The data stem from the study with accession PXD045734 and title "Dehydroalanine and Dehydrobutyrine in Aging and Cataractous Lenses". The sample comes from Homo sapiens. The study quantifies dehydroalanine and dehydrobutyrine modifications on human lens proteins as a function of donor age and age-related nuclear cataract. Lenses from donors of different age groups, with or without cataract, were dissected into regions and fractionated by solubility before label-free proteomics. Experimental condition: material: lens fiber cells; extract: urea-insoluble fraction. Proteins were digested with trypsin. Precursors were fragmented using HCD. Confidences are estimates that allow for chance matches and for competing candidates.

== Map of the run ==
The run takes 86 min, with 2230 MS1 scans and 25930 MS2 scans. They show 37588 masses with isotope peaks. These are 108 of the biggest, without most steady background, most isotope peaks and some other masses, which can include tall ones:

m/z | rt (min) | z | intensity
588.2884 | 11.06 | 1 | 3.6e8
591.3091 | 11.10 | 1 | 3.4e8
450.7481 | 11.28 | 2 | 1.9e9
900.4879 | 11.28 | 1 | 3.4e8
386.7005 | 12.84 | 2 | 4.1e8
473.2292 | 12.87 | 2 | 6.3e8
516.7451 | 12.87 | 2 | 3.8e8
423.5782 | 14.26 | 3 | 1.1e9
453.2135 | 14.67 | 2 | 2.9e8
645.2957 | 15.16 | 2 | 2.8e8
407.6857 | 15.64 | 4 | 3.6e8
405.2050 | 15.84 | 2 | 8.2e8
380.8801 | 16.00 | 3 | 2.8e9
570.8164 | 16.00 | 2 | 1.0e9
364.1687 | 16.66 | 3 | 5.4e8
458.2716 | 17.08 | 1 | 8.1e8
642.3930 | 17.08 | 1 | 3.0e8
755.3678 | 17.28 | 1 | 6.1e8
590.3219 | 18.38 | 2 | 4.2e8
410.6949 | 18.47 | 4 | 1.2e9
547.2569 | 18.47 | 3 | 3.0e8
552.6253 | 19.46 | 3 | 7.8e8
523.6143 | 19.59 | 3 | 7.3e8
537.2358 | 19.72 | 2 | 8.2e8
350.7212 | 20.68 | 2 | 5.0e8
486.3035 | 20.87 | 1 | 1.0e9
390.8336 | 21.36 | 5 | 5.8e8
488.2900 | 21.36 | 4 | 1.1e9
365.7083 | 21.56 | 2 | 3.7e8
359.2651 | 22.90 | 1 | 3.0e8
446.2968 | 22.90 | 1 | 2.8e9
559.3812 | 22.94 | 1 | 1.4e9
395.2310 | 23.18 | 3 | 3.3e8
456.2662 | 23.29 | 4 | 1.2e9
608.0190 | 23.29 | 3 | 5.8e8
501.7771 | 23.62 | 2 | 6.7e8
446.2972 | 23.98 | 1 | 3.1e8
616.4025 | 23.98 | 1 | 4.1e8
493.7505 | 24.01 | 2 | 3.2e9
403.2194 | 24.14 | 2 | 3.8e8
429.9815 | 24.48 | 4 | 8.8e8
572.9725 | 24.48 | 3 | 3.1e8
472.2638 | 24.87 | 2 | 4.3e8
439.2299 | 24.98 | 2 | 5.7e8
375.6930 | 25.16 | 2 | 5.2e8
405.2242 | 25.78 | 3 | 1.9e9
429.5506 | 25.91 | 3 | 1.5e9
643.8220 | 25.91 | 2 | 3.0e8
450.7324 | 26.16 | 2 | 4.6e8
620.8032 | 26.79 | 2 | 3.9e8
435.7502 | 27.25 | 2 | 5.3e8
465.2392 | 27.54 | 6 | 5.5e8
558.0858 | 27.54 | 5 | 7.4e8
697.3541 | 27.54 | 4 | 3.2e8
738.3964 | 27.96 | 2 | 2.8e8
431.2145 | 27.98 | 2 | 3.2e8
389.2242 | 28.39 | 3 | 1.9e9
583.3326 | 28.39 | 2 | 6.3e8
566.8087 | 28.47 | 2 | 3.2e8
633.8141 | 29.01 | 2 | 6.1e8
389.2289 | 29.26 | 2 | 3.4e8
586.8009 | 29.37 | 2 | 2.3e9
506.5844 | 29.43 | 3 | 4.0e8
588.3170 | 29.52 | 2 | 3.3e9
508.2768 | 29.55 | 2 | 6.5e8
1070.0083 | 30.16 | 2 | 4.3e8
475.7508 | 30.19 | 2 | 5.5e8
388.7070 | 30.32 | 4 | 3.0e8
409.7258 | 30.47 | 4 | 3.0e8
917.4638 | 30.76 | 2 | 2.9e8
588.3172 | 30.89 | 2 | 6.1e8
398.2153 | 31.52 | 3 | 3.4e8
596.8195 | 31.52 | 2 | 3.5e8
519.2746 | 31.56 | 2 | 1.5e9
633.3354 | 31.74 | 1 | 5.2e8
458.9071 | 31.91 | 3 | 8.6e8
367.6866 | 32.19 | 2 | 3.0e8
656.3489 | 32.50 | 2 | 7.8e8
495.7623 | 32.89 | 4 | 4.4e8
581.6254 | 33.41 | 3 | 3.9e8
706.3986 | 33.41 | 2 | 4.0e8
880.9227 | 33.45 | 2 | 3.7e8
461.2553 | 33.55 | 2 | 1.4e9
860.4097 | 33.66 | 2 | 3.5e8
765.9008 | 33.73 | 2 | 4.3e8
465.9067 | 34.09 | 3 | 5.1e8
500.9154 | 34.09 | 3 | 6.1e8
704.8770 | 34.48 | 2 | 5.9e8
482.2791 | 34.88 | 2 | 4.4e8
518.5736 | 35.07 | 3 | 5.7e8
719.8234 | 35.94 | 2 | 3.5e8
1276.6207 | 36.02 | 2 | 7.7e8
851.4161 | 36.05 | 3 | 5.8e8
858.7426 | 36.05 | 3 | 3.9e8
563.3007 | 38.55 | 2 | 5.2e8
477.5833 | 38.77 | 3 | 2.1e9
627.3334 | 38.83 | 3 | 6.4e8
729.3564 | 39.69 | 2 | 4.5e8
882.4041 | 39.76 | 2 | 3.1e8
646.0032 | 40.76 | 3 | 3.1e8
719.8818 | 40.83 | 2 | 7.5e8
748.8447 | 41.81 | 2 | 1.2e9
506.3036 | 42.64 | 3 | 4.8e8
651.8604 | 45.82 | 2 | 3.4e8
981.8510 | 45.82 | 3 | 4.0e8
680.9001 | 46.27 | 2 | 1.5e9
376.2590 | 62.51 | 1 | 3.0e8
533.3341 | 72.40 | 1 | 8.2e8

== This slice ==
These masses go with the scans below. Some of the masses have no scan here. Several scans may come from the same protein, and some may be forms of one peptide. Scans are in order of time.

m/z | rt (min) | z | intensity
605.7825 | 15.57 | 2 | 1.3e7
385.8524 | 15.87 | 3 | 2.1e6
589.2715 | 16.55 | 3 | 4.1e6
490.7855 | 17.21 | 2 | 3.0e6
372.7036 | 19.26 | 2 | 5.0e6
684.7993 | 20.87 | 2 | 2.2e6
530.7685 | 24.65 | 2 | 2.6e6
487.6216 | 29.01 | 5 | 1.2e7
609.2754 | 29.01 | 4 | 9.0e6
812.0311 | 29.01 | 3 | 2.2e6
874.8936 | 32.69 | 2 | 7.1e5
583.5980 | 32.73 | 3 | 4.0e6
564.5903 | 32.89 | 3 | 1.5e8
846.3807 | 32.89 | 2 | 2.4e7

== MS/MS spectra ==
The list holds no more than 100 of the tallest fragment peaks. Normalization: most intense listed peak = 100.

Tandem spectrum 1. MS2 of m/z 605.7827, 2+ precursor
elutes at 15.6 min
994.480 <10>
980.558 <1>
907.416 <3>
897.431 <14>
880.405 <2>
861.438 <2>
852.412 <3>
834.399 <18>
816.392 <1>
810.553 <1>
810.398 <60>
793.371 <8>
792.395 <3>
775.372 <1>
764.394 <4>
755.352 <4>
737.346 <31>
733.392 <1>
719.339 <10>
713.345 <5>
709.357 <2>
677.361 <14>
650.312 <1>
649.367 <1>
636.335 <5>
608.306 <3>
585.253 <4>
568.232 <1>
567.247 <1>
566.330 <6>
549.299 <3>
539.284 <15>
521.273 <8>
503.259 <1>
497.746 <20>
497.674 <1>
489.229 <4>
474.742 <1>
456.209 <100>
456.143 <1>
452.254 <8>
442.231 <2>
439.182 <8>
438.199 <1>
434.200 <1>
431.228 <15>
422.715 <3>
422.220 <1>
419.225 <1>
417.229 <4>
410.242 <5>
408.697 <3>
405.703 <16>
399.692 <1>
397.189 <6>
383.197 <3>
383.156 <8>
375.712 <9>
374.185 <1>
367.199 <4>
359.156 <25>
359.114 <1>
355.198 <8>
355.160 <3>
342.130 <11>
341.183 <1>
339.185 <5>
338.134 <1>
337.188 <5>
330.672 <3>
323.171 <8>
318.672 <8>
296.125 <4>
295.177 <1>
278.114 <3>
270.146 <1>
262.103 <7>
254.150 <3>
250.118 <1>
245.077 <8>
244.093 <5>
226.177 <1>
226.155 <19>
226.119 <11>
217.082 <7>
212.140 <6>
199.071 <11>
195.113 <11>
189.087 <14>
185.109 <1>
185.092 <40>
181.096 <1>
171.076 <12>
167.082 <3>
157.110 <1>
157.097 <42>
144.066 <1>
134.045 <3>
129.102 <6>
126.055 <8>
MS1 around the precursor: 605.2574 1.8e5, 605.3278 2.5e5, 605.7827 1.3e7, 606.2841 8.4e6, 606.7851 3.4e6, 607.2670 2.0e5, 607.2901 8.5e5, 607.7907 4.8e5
Likeliest peptide: ESPSPKEPPQD - very high
Peak annotations: {"y1": 134.045, "y2": 262.103, "y3": 359.156, "y4": 456.209, "y5": 585.253, "y6": 713.345, "y7": 810.398, "y7^2": 405.703, "y8": 897.431, "y9": 994.480, "y9^2": 497.746, "b2": 217.082, "b7": 755.352, "b8": 852.412, "y2-18": 244.093, "y2-17": 245.077, "y3-17": 342.130, "y4-18": 438.199, "y4-17": 439.182, "y7-18": 792.395, "y7-17": 793.371, "y7-17^2": 397.189, "y8-17": 880.405, "y9-17^2": 489.229, "b2-18": 199.071, "b3-18": 296.125, "b4-18": 383.156, "b6-18": 608.306, "b7-18": 737.346, "b8-18": 834.399, "a2": 189.087, "internal-SP-28": 157.097, "internal-SP-18": 167.082, "internal-SP": 185.092, "internal-PP": 195.113, "internal-PQ": 226.119, "internal-PK": 226.155, "internal-PPQ": 323.171, "internal-PKE-18": 337.188, "internal-PKE": 355.198, "internal-PSPK": 410.242, "internal-SPKE": 442.231, "internal-PSPKE": 539.284, "internal-PKEPP": 549.299, "internal-PSPKEP": 636.335, "internal-PKEPPQ": 677.361}

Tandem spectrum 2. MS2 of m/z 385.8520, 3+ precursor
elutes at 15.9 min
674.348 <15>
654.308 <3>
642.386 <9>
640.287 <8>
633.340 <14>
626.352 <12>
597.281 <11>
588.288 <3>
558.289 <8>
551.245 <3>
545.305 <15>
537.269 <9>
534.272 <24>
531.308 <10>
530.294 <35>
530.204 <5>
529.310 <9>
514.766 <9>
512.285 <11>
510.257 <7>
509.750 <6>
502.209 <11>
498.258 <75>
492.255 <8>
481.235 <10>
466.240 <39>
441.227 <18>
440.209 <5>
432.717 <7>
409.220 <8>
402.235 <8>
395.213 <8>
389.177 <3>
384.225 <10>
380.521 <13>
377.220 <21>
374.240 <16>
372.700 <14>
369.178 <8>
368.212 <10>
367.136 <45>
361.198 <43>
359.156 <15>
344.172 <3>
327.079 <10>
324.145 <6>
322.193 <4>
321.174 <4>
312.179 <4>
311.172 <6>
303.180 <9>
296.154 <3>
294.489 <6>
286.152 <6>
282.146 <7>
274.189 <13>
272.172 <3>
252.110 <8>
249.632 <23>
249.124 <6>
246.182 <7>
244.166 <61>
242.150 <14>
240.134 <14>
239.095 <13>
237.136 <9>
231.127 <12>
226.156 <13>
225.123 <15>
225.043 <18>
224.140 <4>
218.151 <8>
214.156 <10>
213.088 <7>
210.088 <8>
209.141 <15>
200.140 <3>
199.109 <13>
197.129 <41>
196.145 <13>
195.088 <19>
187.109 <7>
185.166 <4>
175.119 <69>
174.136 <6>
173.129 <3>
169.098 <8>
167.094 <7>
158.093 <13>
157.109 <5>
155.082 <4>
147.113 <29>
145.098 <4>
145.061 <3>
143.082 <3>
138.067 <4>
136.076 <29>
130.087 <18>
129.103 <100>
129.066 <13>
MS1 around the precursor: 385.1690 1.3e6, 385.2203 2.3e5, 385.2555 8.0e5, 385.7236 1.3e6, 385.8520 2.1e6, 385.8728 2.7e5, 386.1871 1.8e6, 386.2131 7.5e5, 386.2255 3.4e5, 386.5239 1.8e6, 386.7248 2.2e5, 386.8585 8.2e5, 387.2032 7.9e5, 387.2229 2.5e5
Likeliest peptide: HGGDYKHWR - very high
Peak annotations: {"y1": 175.119, "y2": 361.198, "y3": 498.258, "y3^2": 249.632, "y4": 626.352, "y5^2": 395.213, "y7^2": 481.235, "y8^2": 509.750, "b2": 195.088, "b3": 252.110, "b4": 367.136, "b5": 530.204, "y1-18": 157.109, "y1-17": 158.093, "y2-17": 344.172, "b6-18": 640.287, "b7-18^2": 389.177, "a2": 167.094, "a5": 502.209, "imm(Y)": 136.076}

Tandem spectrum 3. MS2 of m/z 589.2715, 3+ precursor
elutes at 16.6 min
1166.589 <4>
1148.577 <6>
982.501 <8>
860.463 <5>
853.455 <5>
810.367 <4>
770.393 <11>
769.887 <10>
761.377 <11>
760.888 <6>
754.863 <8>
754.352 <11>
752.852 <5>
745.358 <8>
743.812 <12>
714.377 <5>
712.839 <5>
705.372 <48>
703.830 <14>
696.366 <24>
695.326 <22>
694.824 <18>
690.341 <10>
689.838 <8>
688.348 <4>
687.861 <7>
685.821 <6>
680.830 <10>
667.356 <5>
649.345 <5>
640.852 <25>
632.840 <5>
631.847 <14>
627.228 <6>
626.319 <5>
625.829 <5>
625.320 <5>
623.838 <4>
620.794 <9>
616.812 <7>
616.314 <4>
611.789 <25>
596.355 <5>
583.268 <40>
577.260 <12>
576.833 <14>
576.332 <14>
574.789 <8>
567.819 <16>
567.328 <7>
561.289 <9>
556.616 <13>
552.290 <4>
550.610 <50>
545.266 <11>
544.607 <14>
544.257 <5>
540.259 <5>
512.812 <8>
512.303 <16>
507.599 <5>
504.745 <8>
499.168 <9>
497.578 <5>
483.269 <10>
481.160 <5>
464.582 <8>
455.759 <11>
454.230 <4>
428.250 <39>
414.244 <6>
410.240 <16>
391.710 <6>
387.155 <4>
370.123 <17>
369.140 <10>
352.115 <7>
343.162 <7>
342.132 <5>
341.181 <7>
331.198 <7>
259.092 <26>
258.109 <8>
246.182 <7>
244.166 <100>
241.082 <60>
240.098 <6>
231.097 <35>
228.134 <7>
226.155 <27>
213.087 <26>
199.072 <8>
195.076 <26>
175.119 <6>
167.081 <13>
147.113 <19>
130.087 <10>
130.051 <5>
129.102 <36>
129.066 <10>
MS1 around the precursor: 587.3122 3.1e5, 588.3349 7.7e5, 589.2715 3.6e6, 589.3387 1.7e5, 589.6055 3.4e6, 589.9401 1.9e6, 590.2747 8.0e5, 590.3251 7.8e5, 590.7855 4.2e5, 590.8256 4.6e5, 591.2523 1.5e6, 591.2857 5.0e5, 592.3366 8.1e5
Likeliest peptide: EEEEQLKRES(+79.97)PSPK - high
Peak annotations: {"y1": 147.113, "y2": 244.166, "y3": 331.198, "y4": 428.250, "y8^2": 504.745, "y9^2": 561.289, "y10^2": 625.320, "y11^2": 689.838, "b2": 259.092, "y1-18": 129.102, "y1-17": 130.087, "y2-18": 226.155, "y4-18": 410.240, "y6-98": 626.319, "y7-98^2": 391.710, "y8-98^2": 455.759, "y9-98^2": 512.303, "y9-18^2": 552.290, "y10-98^2": 576.332, "y10-18^2": 616.314, "y11-98^2": 640.852, "y11-18^2": 680.830, "y12-98^2": 705.372, "y12-18^2": 745.358, "y13-98^2": 769.887, "b2-18": 241.082, "b3-18": 370.123, "b4-18": 499.168, "b5-18": 627.228, "b10-98^2": 620.794, "b12-98^2": 712.839, "a2": 231.097, "parent-98^3": 556.616, "parent-18^3": 583.268, "internal-EQ-18": 240.098, "internal-EQ": 258.109, "internal-KRE": 414.244, "y10-98^2 13C": 576.833, "y11^2 13C": 690.341, "y13-98^2 13C": 770.393}

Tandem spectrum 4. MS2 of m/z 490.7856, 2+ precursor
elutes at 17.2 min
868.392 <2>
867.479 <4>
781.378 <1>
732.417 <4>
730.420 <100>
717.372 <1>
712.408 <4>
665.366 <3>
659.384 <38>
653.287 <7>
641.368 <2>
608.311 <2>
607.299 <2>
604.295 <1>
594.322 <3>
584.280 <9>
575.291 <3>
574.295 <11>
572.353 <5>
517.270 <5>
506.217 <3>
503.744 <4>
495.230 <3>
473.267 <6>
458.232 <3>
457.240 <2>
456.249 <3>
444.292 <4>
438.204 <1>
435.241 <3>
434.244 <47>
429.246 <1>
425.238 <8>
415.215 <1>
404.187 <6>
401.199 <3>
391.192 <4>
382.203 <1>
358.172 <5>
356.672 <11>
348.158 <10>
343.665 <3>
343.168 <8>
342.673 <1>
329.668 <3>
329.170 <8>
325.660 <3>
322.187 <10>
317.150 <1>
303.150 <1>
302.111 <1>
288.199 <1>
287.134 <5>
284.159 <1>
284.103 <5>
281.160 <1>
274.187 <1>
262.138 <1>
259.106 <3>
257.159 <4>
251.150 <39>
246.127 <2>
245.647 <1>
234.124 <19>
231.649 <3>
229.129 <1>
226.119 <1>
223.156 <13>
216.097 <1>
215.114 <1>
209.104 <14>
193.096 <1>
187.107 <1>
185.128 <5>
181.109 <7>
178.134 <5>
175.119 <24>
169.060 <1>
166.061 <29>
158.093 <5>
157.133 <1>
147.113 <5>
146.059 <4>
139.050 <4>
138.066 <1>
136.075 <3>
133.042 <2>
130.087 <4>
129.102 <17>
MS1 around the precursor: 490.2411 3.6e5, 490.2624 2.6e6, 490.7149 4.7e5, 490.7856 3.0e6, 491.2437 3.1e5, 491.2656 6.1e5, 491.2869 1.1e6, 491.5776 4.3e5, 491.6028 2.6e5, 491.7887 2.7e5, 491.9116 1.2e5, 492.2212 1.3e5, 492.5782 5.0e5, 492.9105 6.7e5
Likeliest peptide: IHASQAVVR - very high
Peak annotations: {"y1": 175.119, "y2": 274.187, "y4": 444.292, "y5": 572.353, "y6": 659.384, "y7": 730.420, "y8": 867.479, "y8^2": 434.244, "b2": 251.150, "b3": 322.187, "b6": 608.311, "y1-17": 158.093, "y2-17": 257.159, "y6-18": 641.368, "y7-18": 712.408, "y8-18^2": 425.238, "a2": 223.156, "internal-HA-28": 181.109, "internal-HA": 209.104, "internal-SQ": 216.097, "internal-ASQ": 287.134, "internal-ASQA": 358.172}

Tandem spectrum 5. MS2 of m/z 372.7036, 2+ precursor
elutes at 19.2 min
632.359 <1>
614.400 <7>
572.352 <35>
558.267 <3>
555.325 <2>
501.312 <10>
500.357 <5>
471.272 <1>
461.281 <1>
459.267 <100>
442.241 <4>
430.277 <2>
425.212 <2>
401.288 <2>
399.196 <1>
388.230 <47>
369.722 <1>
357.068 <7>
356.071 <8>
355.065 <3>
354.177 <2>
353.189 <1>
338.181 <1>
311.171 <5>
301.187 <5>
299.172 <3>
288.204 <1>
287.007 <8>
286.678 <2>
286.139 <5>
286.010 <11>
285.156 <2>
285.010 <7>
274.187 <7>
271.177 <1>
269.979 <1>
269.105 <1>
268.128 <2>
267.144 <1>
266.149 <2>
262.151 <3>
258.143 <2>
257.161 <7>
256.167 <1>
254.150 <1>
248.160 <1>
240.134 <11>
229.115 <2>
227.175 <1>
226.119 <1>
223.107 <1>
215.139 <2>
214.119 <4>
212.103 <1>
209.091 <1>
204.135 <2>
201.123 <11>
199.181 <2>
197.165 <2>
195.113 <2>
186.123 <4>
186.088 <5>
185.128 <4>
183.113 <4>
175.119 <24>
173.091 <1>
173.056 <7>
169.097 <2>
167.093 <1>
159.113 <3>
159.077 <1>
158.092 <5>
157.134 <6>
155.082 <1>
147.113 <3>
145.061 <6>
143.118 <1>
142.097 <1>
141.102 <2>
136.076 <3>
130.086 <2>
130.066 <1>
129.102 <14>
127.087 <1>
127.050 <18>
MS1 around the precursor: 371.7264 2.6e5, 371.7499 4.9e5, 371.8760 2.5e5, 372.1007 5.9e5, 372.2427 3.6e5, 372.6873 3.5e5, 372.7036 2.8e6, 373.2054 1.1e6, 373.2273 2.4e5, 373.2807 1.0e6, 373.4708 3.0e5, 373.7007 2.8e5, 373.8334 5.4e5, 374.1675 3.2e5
Likeliest peptide: GDLANVR - very high
Peak annotations: {"y1": 175.119, "y2": 274.187, "y3": 388.230, "y4": 459.267, "y5": 572.352, "y5^2": 286.678, "b2": 173.056, "b3": 286.139, "y1-17": 158.092, "y2-17": 257.161, "y4-17": 442.241, "y5-17": 555.325, "b3-18": 268.128, "a2": 145.061, "a3": 258.143, "internal-LA-28": 157.134, "internal-LA": 185.128, "internal-AN": 186.088, "internal-NV-28": 186.123, "internal-NV": 214.119, "internal-ANV": 285.156, "internal-LAN": 299.172}

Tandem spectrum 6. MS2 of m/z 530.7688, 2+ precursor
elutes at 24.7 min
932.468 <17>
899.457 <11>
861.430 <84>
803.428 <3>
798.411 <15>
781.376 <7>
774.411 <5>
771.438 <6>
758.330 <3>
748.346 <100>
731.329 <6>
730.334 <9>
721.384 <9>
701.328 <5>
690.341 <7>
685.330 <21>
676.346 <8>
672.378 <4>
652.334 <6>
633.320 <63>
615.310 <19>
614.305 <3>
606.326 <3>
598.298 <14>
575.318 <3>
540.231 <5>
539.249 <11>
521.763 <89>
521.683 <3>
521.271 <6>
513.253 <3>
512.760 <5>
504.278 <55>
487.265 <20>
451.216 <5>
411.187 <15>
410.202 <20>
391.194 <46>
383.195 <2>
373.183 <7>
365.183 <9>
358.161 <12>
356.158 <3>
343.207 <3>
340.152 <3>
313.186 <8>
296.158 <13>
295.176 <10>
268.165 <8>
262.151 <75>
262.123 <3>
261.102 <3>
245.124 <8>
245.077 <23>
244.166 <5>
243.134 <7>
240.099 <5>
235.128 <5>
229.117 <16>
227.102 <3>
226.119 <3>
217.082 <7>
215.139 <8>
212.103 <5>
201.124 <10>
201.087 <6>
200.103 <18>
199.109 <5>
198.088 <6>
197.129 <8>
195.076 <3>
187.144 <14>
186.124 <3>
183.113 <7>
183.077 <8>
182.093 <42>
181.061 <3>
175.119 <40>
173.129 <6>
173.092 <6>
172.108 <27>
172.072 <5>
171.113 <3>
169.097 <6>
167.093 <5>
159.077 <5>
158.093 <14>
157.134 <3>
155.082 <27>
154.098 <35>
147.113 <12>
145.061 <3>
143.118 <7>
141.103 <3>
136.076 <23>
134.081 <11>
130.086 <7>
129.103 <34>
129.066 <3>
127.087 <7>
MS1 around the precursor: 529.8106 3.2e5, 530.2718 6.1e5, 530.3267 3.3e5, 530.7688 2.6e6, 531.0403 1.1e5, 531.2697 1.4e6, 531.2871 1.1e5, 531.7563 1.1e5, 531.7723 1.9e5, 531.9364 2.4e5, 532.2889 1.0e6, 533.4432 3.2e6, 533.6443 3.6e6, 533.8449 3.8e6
Likeliest peptide: QALN(+0.98)EIESR - very high
Peak annotations: {"y1": 175.119, "y2": 262.151, "y3": 391.194, "y4": 504.278, "y5": 633.320, "y6": 748.346, "y7": 861.430, "y8": 932.468, "b2": 200.103, "b3": 313.186, "y1-17": 158.093, "y2-17": 245.124, "y3-18": 373.183, "y5-18": 615.310, "y6-18": 730.334, "b2-18": 182.093, "b2-17": 183.077, "b3-18": 295.176, "b3-17": 296.158, "b4-18": 410.202, "b4-17": 411.187, "b5-18": 539.249, "b5-17": 540.231, "b6-18": 652.334, "b7-18": 781.376, "a2": 172.108, "parent-18^2": 521.763, "internal-LN(+0.98)-28": 201.124, "internal-EI-28": 215.139, "internal-ES": 217.082, "internal-LN(+0.98)": 229.117, "internal-EI": 243.134, "internal-N(+0.98)E": 245.077, "internal-LN(+0.98)E-18": 340.152, "internal-LN(+0.98)E": 358.161}

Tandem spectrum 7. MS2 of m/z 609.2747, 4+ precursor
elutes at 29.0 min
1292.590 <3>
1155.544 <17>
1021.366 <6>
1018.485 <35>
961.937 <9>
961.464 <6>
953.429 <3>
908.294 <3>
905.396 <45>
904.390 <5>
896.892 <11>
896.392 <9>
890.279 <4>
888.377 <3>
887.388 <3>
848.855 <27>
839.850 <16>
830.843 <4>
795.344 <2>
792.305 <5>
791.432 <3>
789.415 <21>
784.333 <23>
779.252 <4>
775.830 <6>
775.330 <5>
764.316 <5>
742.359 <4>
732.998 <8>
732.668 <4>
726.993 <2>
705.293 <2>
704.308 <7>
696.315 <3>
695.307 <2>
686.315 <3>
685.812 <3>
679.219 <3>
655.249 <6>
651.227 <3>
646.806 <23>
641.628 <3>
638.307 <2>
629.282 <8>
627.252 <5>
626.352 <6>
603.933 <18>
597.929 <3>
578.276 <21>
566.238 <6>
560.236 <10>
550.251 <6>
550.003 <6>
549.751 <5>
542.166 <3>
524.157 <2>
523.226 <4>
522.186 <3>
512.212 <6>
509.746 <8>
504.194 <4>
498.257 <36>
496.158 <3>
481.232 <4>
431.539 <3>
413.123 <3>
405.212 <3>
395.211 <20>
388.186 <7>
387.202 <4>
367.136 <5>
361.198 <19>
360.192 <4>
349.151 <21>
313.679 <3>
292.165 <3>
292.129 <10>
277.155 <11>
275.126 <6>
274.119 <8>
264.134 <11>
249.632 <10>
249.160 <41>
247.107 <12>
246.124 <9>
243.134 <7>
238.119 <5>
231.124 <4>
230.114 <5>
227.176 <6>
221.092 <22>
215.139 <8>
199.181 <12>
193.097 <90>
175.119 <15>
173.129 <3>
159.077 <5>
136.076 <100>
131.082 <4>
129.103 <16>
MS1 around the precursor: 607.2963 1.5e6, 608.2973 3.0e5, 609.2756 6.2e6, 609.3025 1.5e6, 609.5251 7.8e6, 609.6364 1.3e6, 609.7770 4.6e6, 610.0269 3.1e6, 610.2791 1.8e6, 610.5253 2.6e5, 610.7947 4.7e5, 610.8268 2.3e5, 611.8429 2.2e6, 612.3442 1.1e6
Relative to scan 2, the neutral mass is about 1278.54 Da heavier. The peaks in common include that scan's y1, y2, y3, y3^2, y4, y5^2, y7^2 and y8^2.
Likeliest peptide: GYQYILEC(+57.02)DHHGGDYKHWR - very high
Peak annotations: {"y1": 175.119, "y2": 361.198, "y3": 498.257, "y3^2": 249.632, "y4": 626.352, "y4^2": 313.679, "y5": 789.415, "y5^2": 395.211, "y7": 961.464, "y7^2": 481.232, "y8": 1018.485, "y8^2": 509.746, "y9": 1155.544, "y9^2": 578.276, "y10^2": 646.806, "y10^3": 431.539, "y12^2": 784.333, "y12^3": 523.226, "y13^2": 848.855, "y13^3": 566.238, "y14^2": 905.396, "y14^3": 603.933, "y15^2": 961.937, "y15^3": 641.628, "b2": 221.092, "b3": 349.151, "b4": 512.212, "y11-18^2": 695.307, "y12-18^2": 775.330, "y13-18^2": 839.850, "y14-18^2": 896.392, "y14-17^2": 896.892, "y15-17^2": 953.429, "a2": 193.097, "internal-IL-28": 199.181, "internal-LE-28": 215.139, "internal-IL": 227.176, "internal-LE": 243.134, "internal-YI-28": 249.160, "internal-YQ-28": 264.134, "internal-HH": 275.126, "internal-YI": 277.155, "internal-YQ": 292.129, "internal-YK": 292.165, "internal-HGGD": 367.136, "internal-QYI": 405.212, "internal-C(+57.02)DH": 413.123, "internal-EC(+57.02)DH": 542.166, "imm(Y)": 136.076, "y12-18^2 13C": 775.830}

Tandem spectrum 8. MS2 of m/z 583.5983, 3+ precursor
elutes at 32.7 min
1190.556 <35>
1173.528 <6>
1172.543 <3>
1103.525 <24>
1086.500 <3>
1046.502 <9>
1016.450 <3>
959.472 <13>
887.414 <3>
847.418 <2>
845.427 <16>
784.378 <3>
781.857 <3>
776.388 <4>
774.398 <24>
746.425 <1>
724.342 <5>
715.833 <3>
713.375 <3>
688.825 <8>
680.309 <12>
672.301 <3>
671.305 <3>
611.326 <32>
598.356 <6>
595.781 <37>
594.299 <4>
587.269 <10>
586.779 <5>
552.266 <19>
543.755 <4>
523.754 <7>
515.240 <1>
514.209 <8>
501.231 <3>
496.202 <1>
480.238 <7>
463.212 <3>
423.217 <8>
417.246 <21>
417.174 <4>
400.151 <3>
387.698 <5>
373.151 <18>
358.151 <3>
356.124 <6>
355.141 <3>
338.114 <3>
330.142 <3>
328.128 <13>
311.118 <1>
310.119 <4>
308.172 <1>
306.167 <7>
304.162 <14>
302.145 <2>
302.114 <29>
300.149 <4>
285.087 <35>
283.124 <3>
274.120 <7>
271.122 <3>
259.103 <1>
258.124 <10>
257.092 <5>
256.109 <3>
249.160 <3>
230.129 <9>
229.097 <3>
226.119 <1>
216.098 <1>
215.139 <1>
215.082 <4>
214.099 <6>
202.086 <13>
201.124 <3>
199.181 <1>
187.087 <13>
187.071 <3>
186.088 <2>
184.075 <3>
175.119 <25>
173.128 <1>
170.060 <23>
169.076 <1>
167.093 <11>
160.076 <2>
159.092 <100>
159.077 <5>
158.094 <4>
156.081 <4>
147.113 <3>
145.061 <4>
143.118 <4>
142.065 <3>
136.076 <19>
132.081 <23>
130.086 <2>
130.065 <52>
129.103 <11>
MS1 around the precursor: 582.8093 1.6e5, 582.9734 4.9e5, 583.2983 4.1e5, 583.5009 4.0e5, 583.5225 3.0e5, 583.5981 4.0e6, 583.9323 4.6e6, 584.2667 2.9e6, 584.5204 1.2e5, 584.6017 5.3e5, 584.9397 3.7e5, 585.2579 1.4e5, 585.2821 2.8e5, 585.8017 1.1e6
Likeliest peptide: WDAWSGSNAYH(+57.02)IER - high
Peak annotations: {"y1": 175.119, "y2": 304.162, "y3": 417.246, "y4": 611.326, "y4^2": 306.167, "y5": 774.398, "y5^2": 387.698, "y6": 845.427, "y6^2": 423.217, "y7": 959.472, "y7^2": 480.238, "y8": 1046.502, "y8^2": 523.754, "y9": 1103.525, "y9^2": 552.266, "y10": 1190.556, "y10^2": 595.781, "y11^2": 688.825, "y12^2": 724.342, "y13^2": 781.857, "b2": 302.114, "b3": 373.151, "y1-17": 158.094, "y4-17": 594.299, "y8-17^2": 515.240, "y9-17": 1086.500, "y9-17^2": 543.755, "y10-18": 1172.543, "y10-17": 1173.528, "y10-18^2": 586.779, "y10-17^2": 587.269, "y11-17^2": 680.309, "y12-17^2": 715.833, "b3-18": 355.141, "a2": 274.120, "internal-SG": 145.061, "internal-DA-28": 159.077, "internal-NA": 186.088, "internal-DA": 187.071, "internal-AW-28": 230.129, "internal-AW": 258.124, "internal-GSN": 259.103, "internal-H(+57.02)I": 308.172, "internal-GSNA": 330.142, "internal-YH(+57.02)": 358.151, "imm(Y)": 136.076, "imm(W)": 159.092}

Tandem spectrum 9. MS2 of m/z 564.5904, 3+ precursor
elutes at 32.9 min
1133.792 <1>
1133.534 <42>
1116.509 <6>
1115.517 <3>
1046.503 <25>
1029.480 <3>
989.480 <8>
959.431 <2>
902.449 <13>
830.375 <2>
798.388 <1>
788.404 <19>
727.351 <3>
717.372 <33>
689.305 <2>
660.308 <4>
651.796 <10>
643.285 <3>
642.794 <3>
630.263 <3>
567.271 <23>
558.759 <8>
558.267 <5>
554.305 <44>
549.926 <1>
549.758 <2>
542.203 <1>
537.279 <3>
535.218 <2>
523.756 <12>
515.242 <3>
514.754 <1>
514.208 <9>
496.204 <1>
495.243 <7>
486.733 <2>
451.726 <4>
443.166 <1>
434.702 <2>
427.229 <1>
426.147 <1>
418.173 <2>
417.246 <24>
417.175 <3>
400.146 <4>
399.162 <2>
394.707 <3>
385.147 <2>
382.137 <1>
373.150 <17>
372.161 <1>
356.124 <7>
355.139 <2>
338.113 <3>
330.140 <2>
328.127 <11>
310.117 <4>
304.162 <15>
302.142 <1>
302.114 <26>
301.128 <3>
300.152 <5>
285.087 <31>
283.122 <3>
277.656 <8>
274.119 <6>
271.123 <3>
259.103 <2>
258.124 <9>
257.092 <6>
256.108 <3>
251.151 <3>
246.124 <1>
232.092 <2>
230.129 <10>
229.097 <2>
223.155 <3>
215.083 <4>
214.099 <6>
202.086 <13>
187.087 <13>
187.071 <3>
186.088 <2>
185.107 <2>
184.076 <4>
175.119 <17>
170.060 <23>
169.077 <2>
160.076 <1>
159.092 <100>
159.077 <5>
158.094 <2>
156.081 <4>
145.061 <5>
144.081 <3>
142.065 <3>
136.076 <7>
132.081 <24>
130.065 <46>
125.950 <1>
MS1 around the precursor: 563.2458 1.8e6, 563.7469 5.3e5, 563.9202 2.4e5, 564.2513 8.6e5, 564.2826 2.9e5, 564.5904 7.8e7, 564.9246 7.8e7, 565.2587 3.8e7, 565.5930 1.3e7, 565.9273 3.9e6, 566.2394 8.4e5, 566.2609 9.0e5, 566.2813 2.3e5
Compared with scan 8, this peptide measures about 57.02 Da lighter. Recurring here: that scan's b2, b3, y1, y2 and y3. Shifted by that mass, divided by the ion's charge: that scan's y4 to 554.305, y4^2 to 277.656, y5 to 717.372, y6 to 788.404, y6^2 to 394.707.
Likeliest peptide: WDAWSGSNAYHIER - very high
Peak annotations: {"y1": 175.119, "y2": 304.162, "y3": 417.246, "y4": 554.305, "y4^2": 277.656, "y5": 717.372, "y6": 788.404, "y6^2": 394.707, "y7": 902.449, "y7^2": 451.726, "y8": 989.480, "y8^2": 495.243, "y9": 1046.503, "y9^2": 523.756, "y10": 1133.534, "y10^2": 567.271, "y11^2": 660.308, "b2": 302.114, "b3": 373.150, "y1-17": 158.094, "y4-17": 537.279, "y8-17^2": 486.733, "y9-17": 1029.480, "y9-18^2": 514.754, "y9-17^2": 515.242, "y10-18": 1115.517, "y10-17": 1116.509, "y10-18^2": 558.267, "y10-17^2": 558.759, "y11-17^2": 651.796, "b3-18": 355.139, "a2": 274.119, "internal-SG": 145.061, "internal-DA-28": 159.077, "internal-NA": 186.088, "internal-DA": 187.071, "internal-HI-28": 223.155, "internal-AW-28": 230.129, "internal-SGS": 232.092, "internal-HI": 251.151, "internal-AW": 258.124, "internal-GSN": 259.103, "internal-YH": 301.128, "internal-GSNA": 330.140, "internal-WSGS": 418.173, "imm(Y)": 136.076, "imm(W)": 159.092}

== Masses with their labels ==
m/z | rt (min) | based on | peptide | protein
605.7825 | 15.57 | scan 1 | ESPSPKEPPQD | GJA3
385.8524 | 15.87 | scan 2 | HGGDYKHWR | CRYBA1
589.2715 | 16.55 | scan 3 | EEEEQLKRES(+79.97)PSPK | GJA3
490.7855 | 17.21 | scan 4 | IHASQAVVR | CADM4
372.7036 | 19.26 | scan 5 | GDLANVR | DCTN5
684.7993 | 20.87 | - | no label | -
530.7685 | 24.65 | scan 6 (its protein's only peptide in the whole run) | QALN(+0.98)EIESR | STX2 (rests on one peptide)
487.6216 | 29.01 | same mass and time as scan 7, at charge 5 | GYQYILEC(+57.02)DHHGGDYKHWR | CRYBA1
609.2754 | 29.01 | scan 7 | GYQYILEC(+57.02)DHHGGDYKHWR | CRYBA1
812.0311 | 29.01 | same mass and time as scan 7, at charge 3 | GYQYILEC(+57.02)DHHGGDYKHWR | CRYBA1
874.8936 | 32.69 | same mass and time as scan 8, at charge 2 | WDAWSGSNAYH(+57.02)IER | CRYBA1
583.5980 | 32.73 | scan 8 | WDAWSGSNAYH(+57.02)IER | CRYBA1
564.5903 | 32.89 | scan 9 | WDAWSGSNAYHIER | CRYBA1
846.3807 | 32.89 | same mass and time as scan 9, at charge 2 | WDAWSGSNAYHIER | CRYBA1

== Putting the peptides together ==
- Scans 1 and 3: 2 peptides of Gap junction alpha-3 protein (GJA3, Q9Y6H8). These scans cover residues 110-128 of its 435 residues.
- Scans 2, 7, 8 and 9: 3 peptides of Beta-crystallin A3 (CRYBA1, P05813). These scans cover residues 96-109 and 178-196 of its 215 residues.